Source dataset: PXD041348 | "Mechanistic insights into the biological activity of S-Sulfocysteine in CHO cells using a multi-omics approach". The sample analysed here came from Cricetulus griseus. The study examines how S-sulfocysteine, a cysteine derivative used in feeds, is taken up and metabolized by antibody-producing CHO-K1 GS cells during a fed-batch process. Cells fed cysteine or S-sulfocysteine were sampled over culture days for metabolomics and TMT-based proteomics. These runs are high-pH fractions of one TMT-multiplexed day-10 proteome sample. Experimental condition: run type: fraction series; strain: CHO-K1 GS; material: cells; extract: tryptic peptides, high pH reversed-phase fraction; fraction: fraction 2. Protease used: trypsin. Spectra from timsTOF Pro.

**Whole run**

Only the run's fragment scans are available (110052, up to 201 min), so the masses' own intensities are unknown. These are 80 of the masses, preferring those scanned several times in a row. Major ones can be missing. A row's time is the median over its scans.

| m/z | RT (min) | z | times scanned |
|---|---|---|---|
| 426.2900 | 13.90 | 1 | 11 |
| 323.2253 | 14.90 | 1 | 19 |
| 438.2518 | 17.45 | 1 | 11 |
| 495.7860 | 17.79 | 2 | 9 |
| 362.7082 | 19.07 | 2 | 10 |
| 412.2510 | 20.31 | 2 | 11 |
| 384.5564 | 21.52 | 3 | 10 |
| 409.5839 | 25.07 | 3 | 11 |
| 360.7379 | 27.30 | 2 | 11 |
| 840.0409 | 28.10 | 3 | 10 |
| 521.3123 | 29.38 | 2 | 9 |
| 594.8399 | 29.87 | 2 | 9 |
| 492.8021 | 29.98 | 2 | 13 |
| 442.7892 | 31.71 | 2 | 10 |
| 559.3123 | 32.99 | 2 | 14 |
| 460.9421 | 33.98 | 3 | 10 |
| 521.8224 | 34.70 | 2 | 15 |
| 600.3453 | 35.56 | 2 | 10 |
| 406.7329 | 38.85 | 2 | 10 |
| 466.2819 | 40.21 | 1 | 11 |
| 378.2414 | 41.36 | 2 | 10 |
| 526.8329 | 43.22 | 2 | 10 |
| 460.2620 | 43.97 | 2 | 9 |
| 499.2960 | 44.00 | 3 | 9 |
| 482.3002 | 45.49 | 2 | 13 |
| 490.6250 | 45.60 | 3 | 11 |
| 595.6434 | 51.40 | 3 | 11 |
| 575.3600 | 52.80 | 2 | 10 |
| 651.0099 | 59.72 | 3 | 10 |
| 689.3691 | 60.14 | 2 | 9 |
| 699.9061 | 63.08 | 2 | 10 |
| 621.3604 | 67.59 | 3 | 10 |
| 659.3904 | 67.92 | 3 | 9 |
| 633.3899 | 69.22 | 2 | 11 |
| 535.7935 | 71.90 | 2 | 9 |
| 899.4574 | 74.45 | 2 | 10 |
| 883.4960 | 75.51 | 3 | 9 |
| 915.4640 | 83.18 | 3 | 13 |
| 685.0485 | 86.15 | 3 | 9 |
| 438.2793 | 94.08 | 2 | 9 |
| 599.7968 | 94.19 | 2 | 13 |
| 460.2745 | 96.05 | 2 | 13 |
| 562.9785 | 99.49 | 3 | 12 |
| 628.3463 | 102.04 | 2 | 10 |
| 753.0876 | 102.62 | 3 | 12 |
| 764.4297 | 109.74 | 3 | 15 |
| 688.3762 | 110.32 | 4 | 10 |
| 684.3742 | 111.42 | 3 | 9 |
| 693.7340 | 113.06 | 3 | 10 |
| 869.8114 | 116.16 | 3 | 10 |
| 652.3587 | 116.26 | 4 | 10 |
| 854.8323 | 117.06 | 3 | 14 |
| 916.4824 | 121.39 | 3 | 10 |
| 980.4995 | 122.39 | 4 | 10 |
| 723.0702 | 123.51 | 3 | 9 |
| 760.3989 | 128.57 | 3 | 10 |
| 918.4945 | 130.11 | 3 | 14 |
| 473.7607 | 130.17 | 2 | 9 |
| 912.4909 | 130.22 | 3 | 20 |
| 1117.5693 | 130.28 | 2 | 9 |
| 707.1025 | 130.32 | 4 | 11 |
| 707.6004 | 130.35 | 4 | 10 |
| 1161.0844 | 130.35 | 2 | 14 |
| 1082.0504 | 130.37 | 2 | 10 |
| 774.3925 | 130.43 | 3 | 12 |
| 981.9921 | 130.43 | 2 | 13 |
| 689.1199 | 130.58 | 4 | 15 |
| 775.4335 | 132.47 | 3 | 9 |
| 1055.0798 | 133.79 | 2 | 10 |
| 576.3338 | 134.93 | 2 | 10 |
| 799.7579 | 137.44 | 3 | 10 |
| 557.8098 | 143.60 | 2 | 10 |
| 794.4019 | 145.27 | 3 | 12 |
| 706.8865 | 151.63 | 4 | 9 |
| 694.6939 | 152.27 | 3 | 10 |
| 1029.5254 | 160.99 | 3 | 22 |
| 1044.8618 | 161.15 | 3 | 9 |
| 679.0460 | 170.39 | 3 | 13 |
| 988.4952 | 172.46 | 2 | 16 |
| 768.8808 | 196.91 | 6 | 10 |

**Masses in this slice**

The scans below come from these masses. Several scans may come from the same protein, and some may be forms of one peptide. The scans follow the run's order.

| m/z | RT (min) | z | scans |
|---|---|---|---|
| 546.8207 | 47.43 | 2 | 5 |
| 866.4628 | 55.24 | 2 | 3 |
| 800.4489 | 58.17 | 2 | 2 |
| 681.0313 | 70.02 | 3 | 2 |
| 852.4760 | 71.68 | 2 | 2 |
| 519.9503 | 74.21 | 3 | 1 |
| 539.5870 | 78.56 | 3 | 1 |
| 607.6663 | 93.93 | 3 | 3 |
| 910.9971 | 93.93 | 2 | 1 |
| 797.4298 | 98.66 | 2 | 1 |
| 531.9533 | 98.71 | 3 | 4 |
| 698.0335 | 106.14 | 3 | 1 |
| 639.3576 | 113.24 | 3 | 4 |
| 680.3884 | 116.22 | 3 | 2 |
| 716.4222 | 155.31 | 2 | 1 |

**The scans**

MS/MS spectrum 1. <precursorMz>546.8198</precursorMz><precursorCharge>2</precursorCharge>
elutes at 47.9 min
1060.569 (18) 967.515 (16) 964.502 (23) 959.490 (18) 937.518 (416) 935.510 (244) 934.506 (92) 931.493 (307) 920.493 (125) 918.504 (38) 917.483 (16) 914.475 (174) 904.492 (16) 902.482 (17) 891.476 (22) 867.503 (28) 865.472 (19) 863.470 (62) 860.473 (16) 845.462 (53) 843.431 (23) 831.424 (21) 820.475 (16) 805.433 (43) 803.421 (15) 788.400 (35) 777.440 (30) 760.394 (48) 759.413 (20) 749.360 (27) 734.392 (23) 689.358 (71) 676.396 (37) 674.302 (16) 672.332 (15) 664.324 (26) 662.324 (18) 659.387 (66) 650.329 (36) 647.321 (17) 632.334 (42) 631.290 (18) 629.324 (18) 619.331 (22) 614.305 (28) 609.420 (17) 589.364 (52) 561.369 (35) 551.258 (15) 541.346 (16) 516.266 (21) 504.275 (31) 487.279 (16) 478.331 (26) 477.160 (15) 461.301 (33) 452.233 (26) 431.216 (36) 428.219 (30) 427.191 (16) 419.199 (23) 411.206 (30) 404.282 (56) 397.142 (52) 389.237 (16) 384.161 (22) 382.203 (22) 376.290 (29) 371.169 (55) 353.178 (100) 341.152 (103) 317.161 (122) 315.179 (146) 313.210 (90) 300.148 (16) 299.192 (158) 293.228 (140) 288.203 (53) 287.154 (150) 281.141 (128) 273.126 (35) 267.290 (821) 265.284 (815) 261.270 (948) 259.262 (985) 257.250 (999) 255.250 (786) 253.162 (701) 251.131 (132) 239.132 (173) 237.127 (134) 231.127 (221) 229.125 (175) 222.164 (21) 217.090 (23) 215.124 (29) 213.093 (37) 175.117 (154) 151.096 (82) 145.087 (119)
Top hit: [+304.2071]-VGQSEIR (90%)
Source protein: E3 ubiquitin-protein ligase HUWE1 (Huwe1, A0A9J7GK51)
Ion assignments: 175.117 -> y1, 689.358 -> y6, 404.282 -> b1, 288.203 -> y2, 589.364 -> b3, 805.433 -> b5, 632.334 -> y5, 918.504 -> b6, 676.396 -> b4, 561.369 -> a3, 788.400 -> b5-NH3, 461.301 -> b2, 504.275 -> y4, 777.440 -> a5, 376.290 -> a1, 672.332 -> y6-NH3

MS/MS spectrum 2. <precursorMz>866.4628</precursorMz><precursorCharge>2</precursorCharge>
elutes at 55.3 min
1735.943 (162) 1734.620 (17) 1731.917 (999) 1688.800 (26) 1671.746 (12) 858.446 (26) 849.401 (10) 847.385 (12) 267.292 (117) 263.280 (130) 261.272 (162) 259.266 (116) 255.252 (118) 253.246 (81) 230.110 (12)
Top hit: [+304.2071]-DQSAQC[+57.0215]TVSK[+304.2071] (60%)
Source protein: E3 ubiquitin-protein ligase HUWE1 (Huwe1, A0A9J7GK51), if the peptide is right
Ion assignments: 1731.917 -> parent

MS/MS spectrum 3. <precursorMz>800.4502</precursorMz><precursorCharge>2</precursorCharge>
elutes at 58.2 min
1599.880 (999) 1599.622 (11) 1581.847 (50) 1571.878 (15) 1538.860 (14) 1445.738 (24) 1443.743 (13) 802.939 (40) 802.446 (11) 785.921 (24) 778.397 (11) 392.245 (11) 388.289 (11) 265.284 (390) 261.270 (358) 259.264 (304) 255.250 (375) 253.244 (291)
Top hit: [+304.2071]-SSNGQELEK[+304.2071] (90%)
Source protein: E3 ubiquitin-protein ligase HUWE1 (Huwe1, A0A9J7GK51)
Ion assignments: 1599.880 -> parent, 778.397 -> b5, 392.245 -> b1

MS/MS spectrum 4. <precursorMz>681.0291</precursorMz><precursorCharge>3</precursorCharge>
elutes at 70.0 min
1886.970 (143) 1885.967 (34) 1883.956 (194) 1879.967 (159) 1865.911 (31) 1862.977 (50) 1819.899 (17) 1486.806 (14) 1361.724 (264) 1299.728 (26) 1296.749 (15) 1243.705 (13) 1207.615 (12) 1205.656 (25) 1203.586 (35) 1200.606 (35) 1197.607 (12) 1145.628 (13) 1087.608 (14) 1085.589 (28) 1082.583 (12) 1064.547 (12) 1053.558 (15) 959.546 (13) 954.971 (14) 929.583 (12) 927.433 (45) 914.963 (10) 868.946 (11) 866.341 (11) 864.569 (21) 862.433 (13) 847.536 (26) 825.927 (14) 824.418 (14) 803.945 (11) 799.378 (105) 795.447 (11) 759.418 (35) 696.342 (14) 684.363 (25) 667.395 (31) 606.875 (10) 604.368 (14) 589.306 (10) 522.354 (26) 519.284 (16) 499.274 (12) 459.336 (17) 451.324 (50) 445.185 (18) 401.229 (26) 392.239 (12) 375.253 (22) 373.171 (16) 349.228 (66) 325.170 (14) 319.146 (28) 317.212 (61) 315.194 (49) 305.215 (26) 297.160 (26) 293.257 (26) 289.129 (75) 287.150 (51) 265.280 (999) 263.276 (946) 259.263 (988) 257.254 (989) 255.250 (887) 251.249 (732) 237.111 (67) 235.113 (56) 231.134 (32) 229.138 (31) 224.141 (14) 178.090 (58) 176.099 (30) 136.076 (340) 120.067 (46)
Top hit: [+304.2071]-SYEDQSYSGLK[+304.2071]R (30%)
Source protein: Calpain-5 (Capn5, G3I7G1), if the peptide is right
Ion assignments: 136.076 -> Imm-Y, 799.378 -> b4, 927.433 -> b5, 305.215 -> whole tag, 847.536 -> y5-NH3, 684.363 -> b3, 864.569 -> y5, 1486.806 -> y10, 392.239 -> b1
Likely also present: [+304.2071]-AIDLGQGQTR/2 at m/z 681.89, with 589.306 -> y5, 604.368 -> b3, 759.418 -> y7, 1087.608 -> b8

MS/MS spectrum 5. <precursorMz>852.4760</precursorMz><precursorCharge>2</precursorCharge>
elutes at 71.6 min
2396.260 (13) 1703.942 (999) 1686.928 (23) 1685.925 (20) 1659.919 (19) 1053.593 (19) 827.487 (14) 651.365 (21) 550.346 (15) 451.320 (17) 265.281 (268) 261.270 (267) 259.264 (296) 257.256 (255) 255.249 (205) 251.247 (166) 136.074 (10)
Top hit: [+304.2071]-GTSTPEYNVK[+304.2071] (90%)
Source protein: Calpain-5 (Capn5, G3I7G1)
Ion assignments: 1703.942 -> parent, 651.365 -> b4, 1053.593 -> y6, 451.320 -> y1, 827.487 -> y4, 136.074 -> Imm-Y

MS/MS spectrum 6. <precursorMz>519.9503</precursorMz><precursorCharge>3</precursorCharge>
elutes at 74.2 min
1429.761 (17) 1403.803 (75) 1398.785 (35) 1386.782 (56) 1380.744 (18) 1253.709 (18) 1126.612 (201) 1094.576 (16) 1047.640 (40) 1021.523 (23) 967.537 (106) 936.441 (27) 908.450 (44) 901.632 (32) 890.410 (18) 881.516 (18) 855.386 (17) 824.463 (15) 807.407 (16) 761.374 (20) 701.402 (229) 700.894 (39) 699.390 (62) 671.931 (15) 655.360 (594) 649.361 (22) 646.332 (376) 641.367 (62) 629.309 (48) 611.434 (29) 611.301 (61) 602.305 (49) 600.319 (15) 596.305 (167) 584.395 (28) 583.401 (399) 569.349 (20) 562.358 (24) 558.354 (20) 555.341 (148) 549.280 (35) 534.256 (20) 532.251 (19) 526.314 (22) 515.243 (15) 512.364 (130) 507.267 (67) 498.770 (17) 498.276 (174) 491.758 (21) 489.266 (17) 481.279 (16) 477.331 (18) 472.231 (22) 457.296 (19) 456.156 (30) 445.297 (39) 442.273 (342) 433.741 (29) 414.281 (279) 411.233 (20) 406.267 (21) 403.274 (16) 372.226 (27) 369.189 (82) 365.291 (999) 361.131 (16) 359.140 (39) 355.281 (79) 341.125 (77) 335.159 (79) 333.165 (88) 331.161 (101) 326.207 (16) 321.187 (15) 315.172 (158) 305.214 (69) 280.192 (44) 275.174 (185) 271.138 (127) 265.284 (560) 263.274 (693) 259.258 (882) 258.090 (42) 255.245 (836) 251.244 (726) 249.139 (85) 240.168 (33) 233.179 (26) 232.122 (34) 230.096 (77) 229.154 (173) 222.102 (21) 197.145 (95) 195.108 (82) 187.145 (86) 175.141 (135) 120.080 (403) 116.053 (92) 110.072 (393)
Top hit: [+304.2071]-HIIEDPC[+57.0215]TLR (55%)
Source protein: E3 ubiquitin-protein ligase HUWE1 (Huwe1, A0A9J7GK51), if the peptide is right
Ion assignments: 110.072 -> Imm-H, 646.332 -> y5, 442.273 -> b1, 414.281 -> a1, 305.214 -> whole tag, 629.309 -> y5-NH3, 549.280 -> y4, 372.226 -> y3-NH3, 532.251 -> y4-NH3, 890.410 -> y7

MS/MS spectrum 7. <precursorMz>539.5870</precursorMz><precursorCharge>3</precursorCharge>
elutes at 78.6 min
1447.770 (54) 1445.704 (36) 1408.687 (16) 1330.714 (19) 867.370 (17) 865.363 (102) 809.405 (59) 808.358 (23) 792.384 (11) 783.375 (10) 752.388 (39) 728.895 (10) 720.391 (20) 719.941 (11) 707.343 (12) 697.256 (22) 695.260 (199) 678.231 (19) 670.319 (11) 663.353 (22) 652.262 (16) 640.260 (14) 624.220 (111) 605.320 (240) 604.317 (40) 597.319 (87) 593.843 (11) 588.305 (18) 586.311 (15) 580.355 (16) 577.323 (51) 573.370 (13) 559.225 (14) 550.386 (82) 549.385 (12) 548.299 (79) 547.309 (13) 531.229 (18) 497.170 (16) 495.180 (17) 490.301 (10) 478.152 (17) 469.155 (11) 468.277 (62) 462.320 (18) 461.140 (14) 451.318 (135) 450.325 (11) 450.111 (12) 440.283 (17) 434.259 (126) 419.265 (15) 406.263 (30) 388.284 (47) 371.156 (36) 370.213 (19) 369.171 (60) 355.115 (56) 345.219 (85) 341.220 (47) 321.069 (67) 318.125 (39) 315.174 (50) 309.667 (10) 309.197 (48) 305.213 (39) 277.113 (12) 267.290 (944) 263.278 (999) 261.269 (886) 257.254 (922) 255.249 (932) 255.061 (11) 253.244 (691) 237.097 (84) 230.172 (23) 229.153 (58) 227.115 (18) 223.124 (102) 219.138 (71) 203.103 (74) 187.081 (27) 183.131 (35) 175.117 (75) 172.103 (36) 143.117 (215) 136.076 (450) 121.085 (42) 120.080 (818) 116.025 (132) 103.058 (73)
Top hit: [+304.2071]-ENGFGLAEC[+57.0215]C[+57.0215]R (99%)
Source protein: E3 ubiquitin-protein ligase HUWE1 (Huwe1, A0A9J7GK51)
Ion assignments: 120.080 -> Imm-F, 605.320 -> b3, 695.260 -> y5, 434.259 -> b1, 624.220 -> y4, 865.363 -> y7, 548.299 -> b2, 175.117 -> y1, 809.405 -> b5, 577.323 -> a3, 121.085 -> Imm-F+i, 752.388 -> b4, 305.213 -> whole tag, 318.125 -> y2-NH3, 406.263 -> a1, 678.231 -> y5-NH3, 495.180 -> y3, 478.152 -> y3-NH3, 792.384 -> b5-NH3

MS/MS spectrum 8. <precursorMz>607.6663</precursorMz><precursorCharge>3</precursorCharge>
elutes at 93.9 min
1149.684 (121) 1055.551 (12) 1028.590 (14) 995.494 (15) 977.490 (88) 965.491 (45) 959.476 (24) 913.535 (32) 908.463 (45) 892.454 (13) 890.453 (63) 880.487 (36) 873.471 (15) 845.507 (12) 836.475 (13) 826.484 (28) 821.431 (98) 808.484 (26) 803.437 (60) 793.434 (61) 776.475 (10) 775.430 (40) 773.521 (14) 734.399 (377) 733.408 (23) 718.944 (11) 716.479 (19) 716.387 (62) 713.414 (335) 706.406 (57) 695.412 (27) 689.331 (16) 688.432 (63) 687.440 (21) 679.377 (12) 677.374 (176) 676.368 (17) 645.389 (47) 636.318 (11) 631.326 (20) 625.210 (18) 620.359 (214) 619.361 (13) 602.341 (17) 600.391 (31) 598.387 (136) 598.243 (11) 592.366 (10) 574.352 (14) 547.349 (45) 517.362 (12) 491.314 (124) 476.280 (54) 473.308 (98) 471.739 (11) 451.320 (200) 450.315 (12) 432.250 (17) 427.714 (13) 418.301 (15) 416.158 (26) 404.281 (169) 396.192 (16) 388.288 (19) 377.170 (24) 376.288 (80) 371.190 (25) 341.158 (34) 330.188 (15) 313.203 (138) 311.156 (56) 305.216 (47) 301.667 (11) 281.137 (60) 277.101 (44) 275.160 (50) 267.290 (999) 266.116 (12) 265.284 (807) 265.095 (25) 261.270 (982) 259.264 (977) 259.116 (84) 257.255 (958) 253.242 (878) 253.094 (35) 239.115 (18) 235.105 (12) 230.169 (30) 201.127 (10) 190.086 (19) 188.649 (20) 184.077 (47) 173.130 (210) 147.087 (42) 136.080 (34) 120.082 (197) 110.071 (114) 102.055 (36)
Top hit: [+304.2071]-VSEGGSSSIDFK[+304.2071] (99%)
Source protein: E3 ubiquitin-protein ligase HUWE1 (Huwe1, A0A9J7GK51)
Ion assignments: 734.399 -> b5, 713.414 -> y3, 620.359 -> b3, 451.320 -> y1, 120.082 -> Imm-F, 677.374 -> b4, 404.281 -> b1, 598.387 -> y2, 491.314 -> b2, 473.308 -> b2-H2O, 821.431 -> b6, 977.490 -> b8-H2O, 376.288 -> a1, 890.453 -> b7-H2O, 716.387 -> b5-H2O, 793.434 -> a6, 706.406 -> a5, 305.216 -> whole tag, 908.463 -> b7, 102.055 -> Imm-E, 913.535 -> y5, 808.484 -> y4-H2O, 602.341 -> b3-H2O, 995.494 -> b8, 592.366 -> a3

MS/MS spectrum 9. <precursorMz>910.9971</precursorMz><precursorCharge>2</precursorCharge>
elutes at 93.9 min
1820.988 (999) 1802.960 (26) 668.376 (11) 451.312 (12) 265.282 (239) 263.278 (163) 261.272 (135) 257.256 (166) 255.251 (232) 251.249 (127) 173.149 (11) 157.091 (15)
Top hit: [+304.2071]-VSEGGSSSIDFK[+304.2071] (60%)
Source protein: E3 ubiquitin-protein ligase HUWE1 (Huwe1, A0A9J7GK51), if the peptide is right
Ion assignments: 1820.988 -> parent, 451.312 -> y1

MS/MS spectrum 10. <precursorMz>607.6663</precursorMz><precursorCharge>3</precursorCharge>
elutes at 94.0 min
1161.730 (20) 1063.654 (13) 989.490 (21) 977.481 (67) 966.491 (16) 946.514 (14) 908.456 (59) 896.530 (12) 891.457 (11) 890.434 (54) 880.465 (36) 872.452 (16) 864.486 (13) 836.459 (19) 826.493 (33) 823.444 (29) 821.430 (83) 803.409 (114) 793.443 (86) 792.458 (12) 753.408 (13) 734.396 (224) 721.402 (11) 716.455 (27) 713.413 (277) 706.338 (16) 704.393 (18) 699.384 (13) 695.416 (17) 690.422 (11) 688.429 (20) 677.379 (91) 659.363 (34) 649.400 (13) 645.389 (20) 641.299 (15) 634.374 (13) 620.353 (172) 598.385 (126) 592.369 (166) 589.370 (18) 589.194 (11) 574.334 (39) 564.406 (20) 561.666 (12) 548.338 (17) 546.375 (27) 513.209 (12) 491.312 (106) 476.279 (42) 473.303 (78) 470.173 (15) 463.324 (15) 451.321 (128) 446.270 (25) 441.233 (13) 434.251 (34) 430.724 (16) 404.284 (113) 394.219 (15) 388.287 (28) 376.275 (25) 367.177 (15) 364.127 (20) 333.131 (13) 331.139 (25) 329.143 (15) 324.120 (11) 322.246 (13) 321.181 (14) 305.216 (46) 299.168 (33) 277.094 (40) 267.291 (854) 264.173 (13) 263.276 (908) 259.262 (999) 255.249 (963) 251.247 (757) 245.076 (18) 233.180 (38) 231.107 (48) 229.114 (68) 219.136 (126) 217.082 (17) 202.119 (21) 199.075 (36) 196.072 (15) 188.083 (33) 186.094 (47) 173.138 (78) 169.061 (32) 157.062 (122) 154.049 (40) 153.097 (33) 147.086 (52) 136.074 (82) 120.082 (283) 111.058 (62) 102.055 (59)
Same precursor as scan 8 and at about the same time. The peaks in common include scan 8's b3, b4, b5, b6, b7, y1, y2 and y3.
Top hit: [+304.2071]-VSEGGSSSIDFK[+304.2071] (99%)
Source protein: E3 ubiquitin-protein ligase HUWE1 (Huwe1, A0A9J7GK51)
Ion assignments: 120.082 -> Imm-F, 713.413 -> y3, 734.396 -> b5, 620.353 -> b3, 592.369 -> a3, 451.321 -> y1, 598.385 -> y2, 803.409 -> b6-H2O, 404.284 -> b1, 491.312 -> b2, 677.379 -> b4, 821.430 -> b6, 473.303 -> b2-H2O, 977.481 -> b8-H2O, 908.456 -> b7, 102.055 -> Imm-E, 880.465 -> a7, 659.363 -> b4-H2O, 826.493 -> y4, 463.324 -> a2

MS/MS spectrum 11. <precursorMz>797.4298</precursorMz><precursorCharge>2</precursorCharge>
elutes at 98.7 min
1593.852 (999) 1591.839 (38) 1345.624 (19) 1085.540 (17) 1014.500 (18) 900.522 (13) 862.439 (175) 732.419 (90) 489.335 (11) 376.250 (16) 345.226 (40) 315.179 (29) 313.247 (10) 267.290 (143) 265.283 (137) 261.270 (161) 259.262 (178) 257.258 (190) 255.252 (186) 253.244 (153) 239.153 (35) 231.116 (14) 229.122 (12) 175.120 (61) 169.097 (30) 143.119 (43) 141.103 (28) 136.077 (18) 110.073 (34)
Top hit: [+304.2071]-AIQDPAFSDGIR (90%)
Source protein: E3 ubiquitin-protein ligase HUWE1 (Huwe1, A0A9J7GK51)
Ion assignments: 1593.852 -> parent, 862.439 -> y8, 732.419 -> b4, 175.120 -> y1, 345.226 -> y3, 376.250 -> b1, 900.522 -> b6, 489.335 -> b2

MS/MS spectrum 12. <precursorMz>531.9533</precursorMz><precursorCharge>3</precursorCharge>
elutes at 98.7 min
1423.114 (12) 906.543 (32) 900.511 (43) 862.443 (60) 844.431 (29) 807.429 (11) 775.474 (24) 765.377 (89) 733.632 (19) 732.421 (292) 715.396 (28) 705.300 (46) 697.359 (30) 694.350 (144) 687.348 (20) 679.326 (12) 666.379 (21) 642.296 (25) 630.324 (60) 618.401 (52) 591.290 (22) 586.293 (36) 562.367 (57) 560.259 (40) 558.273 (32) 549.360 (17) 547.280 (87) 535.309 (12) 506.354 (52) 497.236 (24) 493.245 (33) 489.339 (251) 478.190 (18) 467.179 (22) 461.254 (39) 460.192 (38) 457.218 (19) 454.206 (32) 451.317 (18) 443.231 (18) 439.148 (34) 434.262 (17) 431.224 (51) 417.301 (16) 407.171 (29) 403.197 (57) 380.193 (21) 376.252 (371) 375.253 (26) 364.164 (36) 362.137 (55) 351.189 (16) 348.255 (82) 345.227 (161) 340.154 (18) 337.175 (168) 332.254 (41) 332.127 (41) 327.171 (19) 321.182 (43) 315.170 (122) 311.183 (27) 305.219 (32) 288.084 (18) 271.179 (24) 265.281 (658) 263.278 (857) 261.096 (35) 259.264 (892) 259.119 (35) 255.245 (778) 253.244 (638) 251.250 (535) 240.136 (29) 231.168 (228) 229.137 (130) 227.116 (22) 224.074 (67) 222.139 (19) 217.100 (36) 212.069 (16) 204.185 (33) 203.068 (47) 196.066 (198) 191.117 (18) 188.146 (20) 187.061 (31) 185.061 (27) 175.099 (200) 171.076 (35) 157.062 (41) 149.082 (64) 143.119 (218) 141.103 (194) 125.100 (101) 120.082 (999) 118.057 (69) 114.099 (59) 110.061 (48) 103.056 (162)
The same neutral mass as scan 11, in a different charge state and at about the same time. Shared peaks include that scan's b1, b2, b4, b6, y3 and y8.
Top hit: [+304.2071]-AIQDPAFSDGIR (99%)
Source protein: E3 ubiquitin-protein ligase HUWE1 (Huwe1, A0A9J7GK51)
Ion assignments: 120.082 -> Imm-F, 376.252 -> b1, 732.421 -> b4, 489.339 -> b2, 345.227 -> y3, 694.350 -> y6, 765.377 -> y7, 547.280 -> y5, 348.255 -> a1, 862.443 -> y8, 403.197 -> PAFS internal, 900.511 -> b6, 844.431 -> y8-H2O, 715.396 -> b4-NH3, 271.179 -> y2-NH3, 443.231 -> y4-NH3

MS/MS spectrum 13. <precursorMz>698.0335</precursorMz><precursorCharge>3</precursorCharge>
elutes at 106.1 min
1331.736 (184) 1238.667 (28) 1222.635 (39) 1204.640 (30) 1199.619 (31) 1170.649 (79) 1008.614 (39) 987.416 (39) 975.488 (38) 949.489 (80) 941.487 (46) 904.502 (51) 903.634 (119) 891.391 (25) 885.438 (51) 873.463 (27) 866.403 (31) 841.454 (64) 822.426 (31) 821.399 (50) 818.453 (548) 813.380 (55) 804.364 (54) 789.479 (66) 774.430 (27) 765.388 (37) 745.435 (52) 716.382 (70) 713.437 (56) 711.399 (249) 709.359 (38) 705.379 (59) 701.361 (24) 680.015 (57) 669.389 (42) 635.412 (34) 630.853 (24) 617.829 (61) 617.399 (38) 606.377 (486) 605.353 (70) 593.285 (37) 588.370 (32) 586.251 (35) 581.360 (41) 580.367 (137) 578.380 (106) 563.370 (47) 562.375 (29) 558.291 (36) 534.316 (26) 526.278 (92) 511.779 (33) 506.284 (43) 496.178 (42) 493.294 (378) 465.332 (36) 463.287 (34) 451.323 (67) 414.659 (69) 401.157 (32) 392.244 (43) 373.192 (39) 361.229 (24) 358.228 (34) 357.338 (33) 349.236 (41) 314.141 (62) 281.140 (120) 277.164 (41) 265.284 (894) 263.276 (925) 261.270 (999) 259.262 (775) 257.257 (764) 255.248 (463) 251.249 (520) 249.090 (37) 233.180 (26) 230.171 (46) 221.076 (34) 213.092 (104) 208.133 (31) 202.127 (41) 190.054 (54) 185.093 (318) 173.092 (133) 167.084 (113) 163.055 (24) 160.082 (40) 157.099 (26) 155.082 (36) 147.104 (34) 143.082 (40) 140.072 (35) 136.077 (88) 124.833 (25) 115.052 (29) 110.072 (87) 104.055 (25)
Top hit: [+304.2071]-STLPDMTTTEMEK[+304.2071] (99%)
Source protein: TBC1 domain family member 4 (A0A8C2LH03)
Ion assignments: 818.453 -> b5, 606.377 -> b3, 493.294 -> b2, 711.399 -> y3, 580.367 -> y2, 578.380 -> a3, 949.489 -> b6, 451.323 -> y1, 941.487 -> y5, 392.244 -> b1, 588.370 -> b3-H2O, 822.426 -> y4-H2O, 104.055 -> Imm-M

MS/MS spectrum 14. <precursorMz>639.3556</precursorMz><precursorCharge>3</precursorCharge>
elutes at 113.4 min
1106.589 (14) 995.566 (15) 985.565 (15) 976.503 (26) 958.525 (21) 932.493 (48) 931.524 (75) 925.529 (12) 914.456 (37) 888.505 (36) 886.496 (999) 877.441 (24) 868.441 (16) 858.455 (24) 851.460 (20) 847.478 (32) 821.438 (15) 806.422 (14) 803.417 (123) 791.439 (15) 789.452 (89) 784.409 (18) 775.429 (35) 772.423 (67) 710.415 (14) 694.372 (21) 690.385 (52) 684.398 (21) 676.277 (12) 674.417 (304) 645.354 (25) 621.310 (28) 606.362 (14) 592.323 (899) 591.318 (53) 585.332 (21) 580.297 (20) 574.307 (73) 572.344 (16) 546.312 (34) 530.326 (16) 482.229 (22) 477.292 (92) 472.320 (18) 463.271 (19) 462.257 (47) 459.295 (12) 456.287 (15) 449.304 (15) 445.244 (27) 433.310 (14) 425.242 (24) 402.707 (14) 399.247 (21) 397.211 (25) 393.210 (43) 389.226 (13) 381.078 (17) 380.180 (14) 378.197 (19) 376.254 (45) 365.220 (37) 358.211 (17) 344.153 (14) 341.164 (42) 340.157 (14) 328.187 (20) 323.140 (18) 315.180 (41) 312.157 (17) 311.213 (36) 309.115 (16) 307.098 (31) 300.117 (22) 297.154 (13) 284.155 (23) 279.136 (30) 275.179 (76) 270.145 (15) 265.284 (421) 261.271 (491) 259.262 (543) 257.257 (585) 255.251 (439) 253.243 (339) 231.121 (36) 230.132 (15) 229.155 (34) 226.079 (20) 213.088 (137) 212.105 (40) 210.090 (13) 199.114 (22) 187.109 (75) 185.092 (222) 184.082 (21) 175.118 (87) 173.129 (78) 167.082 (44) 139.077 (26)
Top hit: [+304.2071]-ATDPNQVPDVISSIR (99%)
Source protein: TBC1 domain family member 4 (A0A8C2LH03)
Ion assignments: 886.496 -> y8, 592.323 -> b3, 674.417 -> y6, 803.417 -> b5, 477.292 -> b2, 789.452 -> y7, 175.118 -> y1, 574.307 -> b3-H2O, 772.423 -> y7-NH3, 376.254 -> b1, 914.456 -> b6-NH3, 775.429 -> a5, 445.244 -> y4-NH3, 958.525 -> parent^2, 328.187 -> DVI internal, 312.157 -> VPD internal, 358.211 -> y3-NH3, 449.304 -> a2, 985.565 -> y9

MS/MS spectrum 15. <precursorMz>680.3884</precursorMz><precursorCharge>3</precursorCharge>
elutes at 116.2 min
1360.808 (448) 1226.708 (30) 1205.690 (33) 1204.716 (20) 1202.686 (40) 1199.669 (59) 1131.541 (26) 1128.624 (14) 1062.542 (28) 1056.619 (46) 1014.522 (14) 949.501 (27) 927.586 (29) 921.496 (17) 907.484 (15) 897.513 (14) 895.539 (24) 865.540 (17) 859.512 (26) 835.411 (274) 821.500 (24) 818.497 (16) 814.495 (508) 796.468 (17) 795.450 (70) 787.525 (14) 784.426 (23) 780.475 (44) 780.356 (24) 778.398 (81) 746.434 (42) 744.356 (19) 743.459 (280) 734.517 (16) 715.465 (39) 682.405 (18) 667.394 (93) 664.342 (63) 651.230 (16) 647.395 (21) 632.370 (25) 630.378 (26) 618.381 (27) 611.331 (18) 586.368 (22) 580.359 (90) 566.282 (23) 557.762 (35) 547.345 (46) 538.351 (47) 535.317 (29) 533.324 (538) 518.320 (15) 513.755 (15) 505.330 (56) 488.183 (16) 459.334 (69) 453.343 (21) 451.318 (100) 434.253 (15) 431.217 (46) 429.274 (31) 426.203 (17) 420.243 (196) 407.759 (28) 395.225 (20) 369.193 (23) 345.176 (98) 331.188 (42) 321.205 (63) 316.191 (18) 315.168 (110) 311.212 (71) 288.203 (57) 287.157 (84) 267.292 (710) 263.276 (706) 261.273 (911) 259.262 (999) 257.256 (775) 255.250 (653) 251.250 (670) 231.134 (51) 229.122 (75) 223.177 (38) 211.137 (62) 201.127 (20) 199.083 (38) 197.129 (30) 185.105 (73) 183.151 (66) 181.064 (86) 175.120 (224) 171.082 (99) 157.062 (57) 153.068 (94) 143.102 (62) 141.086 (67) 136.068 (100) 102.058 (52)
Top hit: [+304.2071]-DIPLALESTNTEK[+304.2071] (99%)
Source protein: E3 ubiquitin-protein ligase HUWE1 (Huwe1, A0A9J7GK51)
Ion assignments: 533.324 -> b2, 814.495 -> b5, 743.459 -> b4, 420.243 -> b1, 451.318 -> y1, 580.359 -> y2, 795.450 -> y4, 505.330 -> a2, 1056.619 -> b7, 715.465 -> a4, 927.586 -> b6, 630.378 -> b3

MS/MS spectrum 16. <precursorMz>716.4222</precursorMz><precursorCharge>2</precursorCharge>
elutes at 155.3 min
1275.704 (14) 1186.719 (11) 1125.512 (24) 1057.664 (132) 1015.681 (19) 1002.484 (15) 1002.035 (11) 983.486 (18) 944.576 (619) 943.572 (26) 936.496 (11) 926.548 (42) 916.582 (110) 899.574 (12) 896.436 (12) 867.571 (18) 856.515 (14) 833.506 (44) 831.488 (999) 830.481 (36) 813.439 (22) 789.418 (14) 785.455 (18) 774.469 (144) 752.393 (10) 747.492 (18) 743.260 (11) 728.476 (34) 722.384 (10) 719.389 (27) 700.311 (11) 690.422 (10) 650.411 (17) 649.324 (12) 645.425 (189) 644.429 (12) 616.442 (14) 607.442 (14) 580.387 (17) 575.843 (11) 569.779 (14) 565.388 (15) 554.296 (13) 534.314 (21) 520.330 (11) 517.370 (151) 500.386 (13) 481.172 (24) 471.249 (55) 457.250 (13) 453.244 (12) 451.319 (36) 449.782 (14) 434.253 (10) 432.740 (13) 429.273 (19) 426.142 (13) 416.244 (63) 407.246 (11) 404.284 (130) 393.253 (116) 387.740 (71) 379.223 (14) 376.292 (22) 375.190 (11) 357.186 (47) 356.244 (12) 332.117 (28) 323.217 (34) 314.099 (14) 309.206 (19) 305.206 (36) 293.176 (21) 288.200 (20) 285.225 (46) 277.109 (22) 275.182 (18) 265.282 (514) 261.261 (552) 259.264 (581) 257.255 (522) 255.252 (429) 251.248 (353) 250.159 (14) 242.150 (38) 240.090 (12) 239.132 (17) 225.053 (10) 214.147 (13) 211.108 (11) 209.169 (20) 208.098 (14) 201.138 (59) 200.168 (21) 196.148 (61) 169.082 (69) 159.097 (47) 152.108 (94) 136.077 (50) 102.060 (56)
Top hit: [+304.2071]-VLQEGLLQLD (99%)
Source protein: E3 ubiquitin-protein ligase HUWE1 (Huwe1, A0A9J7GK51)
Ion assignments: 831.488 -> b5, 944.576 -> b6, 645.425 -> b3, 517.370 -> b2, 774.469 -> b4, 1057.664 -> b7, 404.284 -> b1, 916.582 -> a6, 471.249 -> y4-NH3, 926.548 -> b6-H2O, 376.292 -> a1, 375.190 -> y3

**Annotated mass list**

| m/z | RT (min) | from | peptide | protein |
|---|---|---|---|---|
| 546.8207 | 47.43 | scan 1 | [+304.2071]-VGQSEIR | Huwe1 |
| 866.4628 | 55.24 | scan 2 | [+304.2071]-DQSAQC[+57.0215]TVSK[+304.2071] (uncertain) | Huwe1, if the peptide is right |
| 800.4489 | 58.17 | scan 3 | [+304.2071]-SSNGQELEK[+304.2071] | Huwe1 |
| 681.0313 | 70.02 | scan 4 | [+304.2071]-SYEDQSYSGLK[+304.2071]R (only a guess) | Capn5, if the peptide is right |
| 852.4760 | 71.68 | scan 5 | [+304.2071]-GTSTPEYNVK[+304.2071] | Capn5 |
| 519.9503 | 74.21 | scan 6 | [+304.2071]-HIIEDPC[+57.0215]TLR (uncertain) | Huwe1, if the peptide is right |
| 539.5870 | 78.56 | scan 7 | [+304.2071]-ENGFGLAEC[+57.0215]C[+57.0215]R | Huwe1 |
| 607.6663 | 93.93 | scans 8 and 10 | [+304.2071]-VSEGGSSSIDFK[+304.2071] | Huwe1 |
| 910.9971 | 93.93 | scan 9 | [+304.2071]-VSEGGSSSIDFK[+304.2071] (uncertain) | Huwe1, if the peptide is right |
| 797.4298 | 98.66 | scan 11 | [+304.2071]-AIQDPAFSDGIR | Huwe1 |
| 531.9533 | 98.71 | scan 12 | [+304.2071]-AIQDPAFSDGIR | Huwe1 |
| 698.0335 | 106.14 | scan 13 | [+304.2071]-STLPDMTTTEMEK[+304.2071] | TBC1 domain family member 4 (A0A8C2LH03) |
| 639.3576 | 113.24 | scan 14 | [+304.2071]-ATDPNQVPDVISSIR | TBC1 domain family member 4 (A0A8C2LH03) |
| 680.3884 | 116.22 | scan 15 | [+304.2071]-DIPLALESTNTEK[+304.2071] | Huwe1 |
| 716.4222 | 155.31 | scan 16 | [+304.2071]-VLQEGLLQLD | Huwe1 |

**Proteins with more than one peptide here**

- Scans 1, 3, 7, 8, 10, 11, 12, 15 and 16: 7 peptides of E3 ubiquitin-protein ligase HUWE1 (Huwe1, A0A9J7GK51). These scans cover residues 174-184, 588-599, 910-919, 982-988, 1762-1770, 1789-1801 and 3633-3644 of its 4447 residues. Scans 2, 6 and 9 may belong here too.
- Scans 13 and 14: 2 peptides of TBC1 domain family member 4 (A0A8C2LH03). These scans cover residues 161-175 and 1154-1166 of its 1306 residues.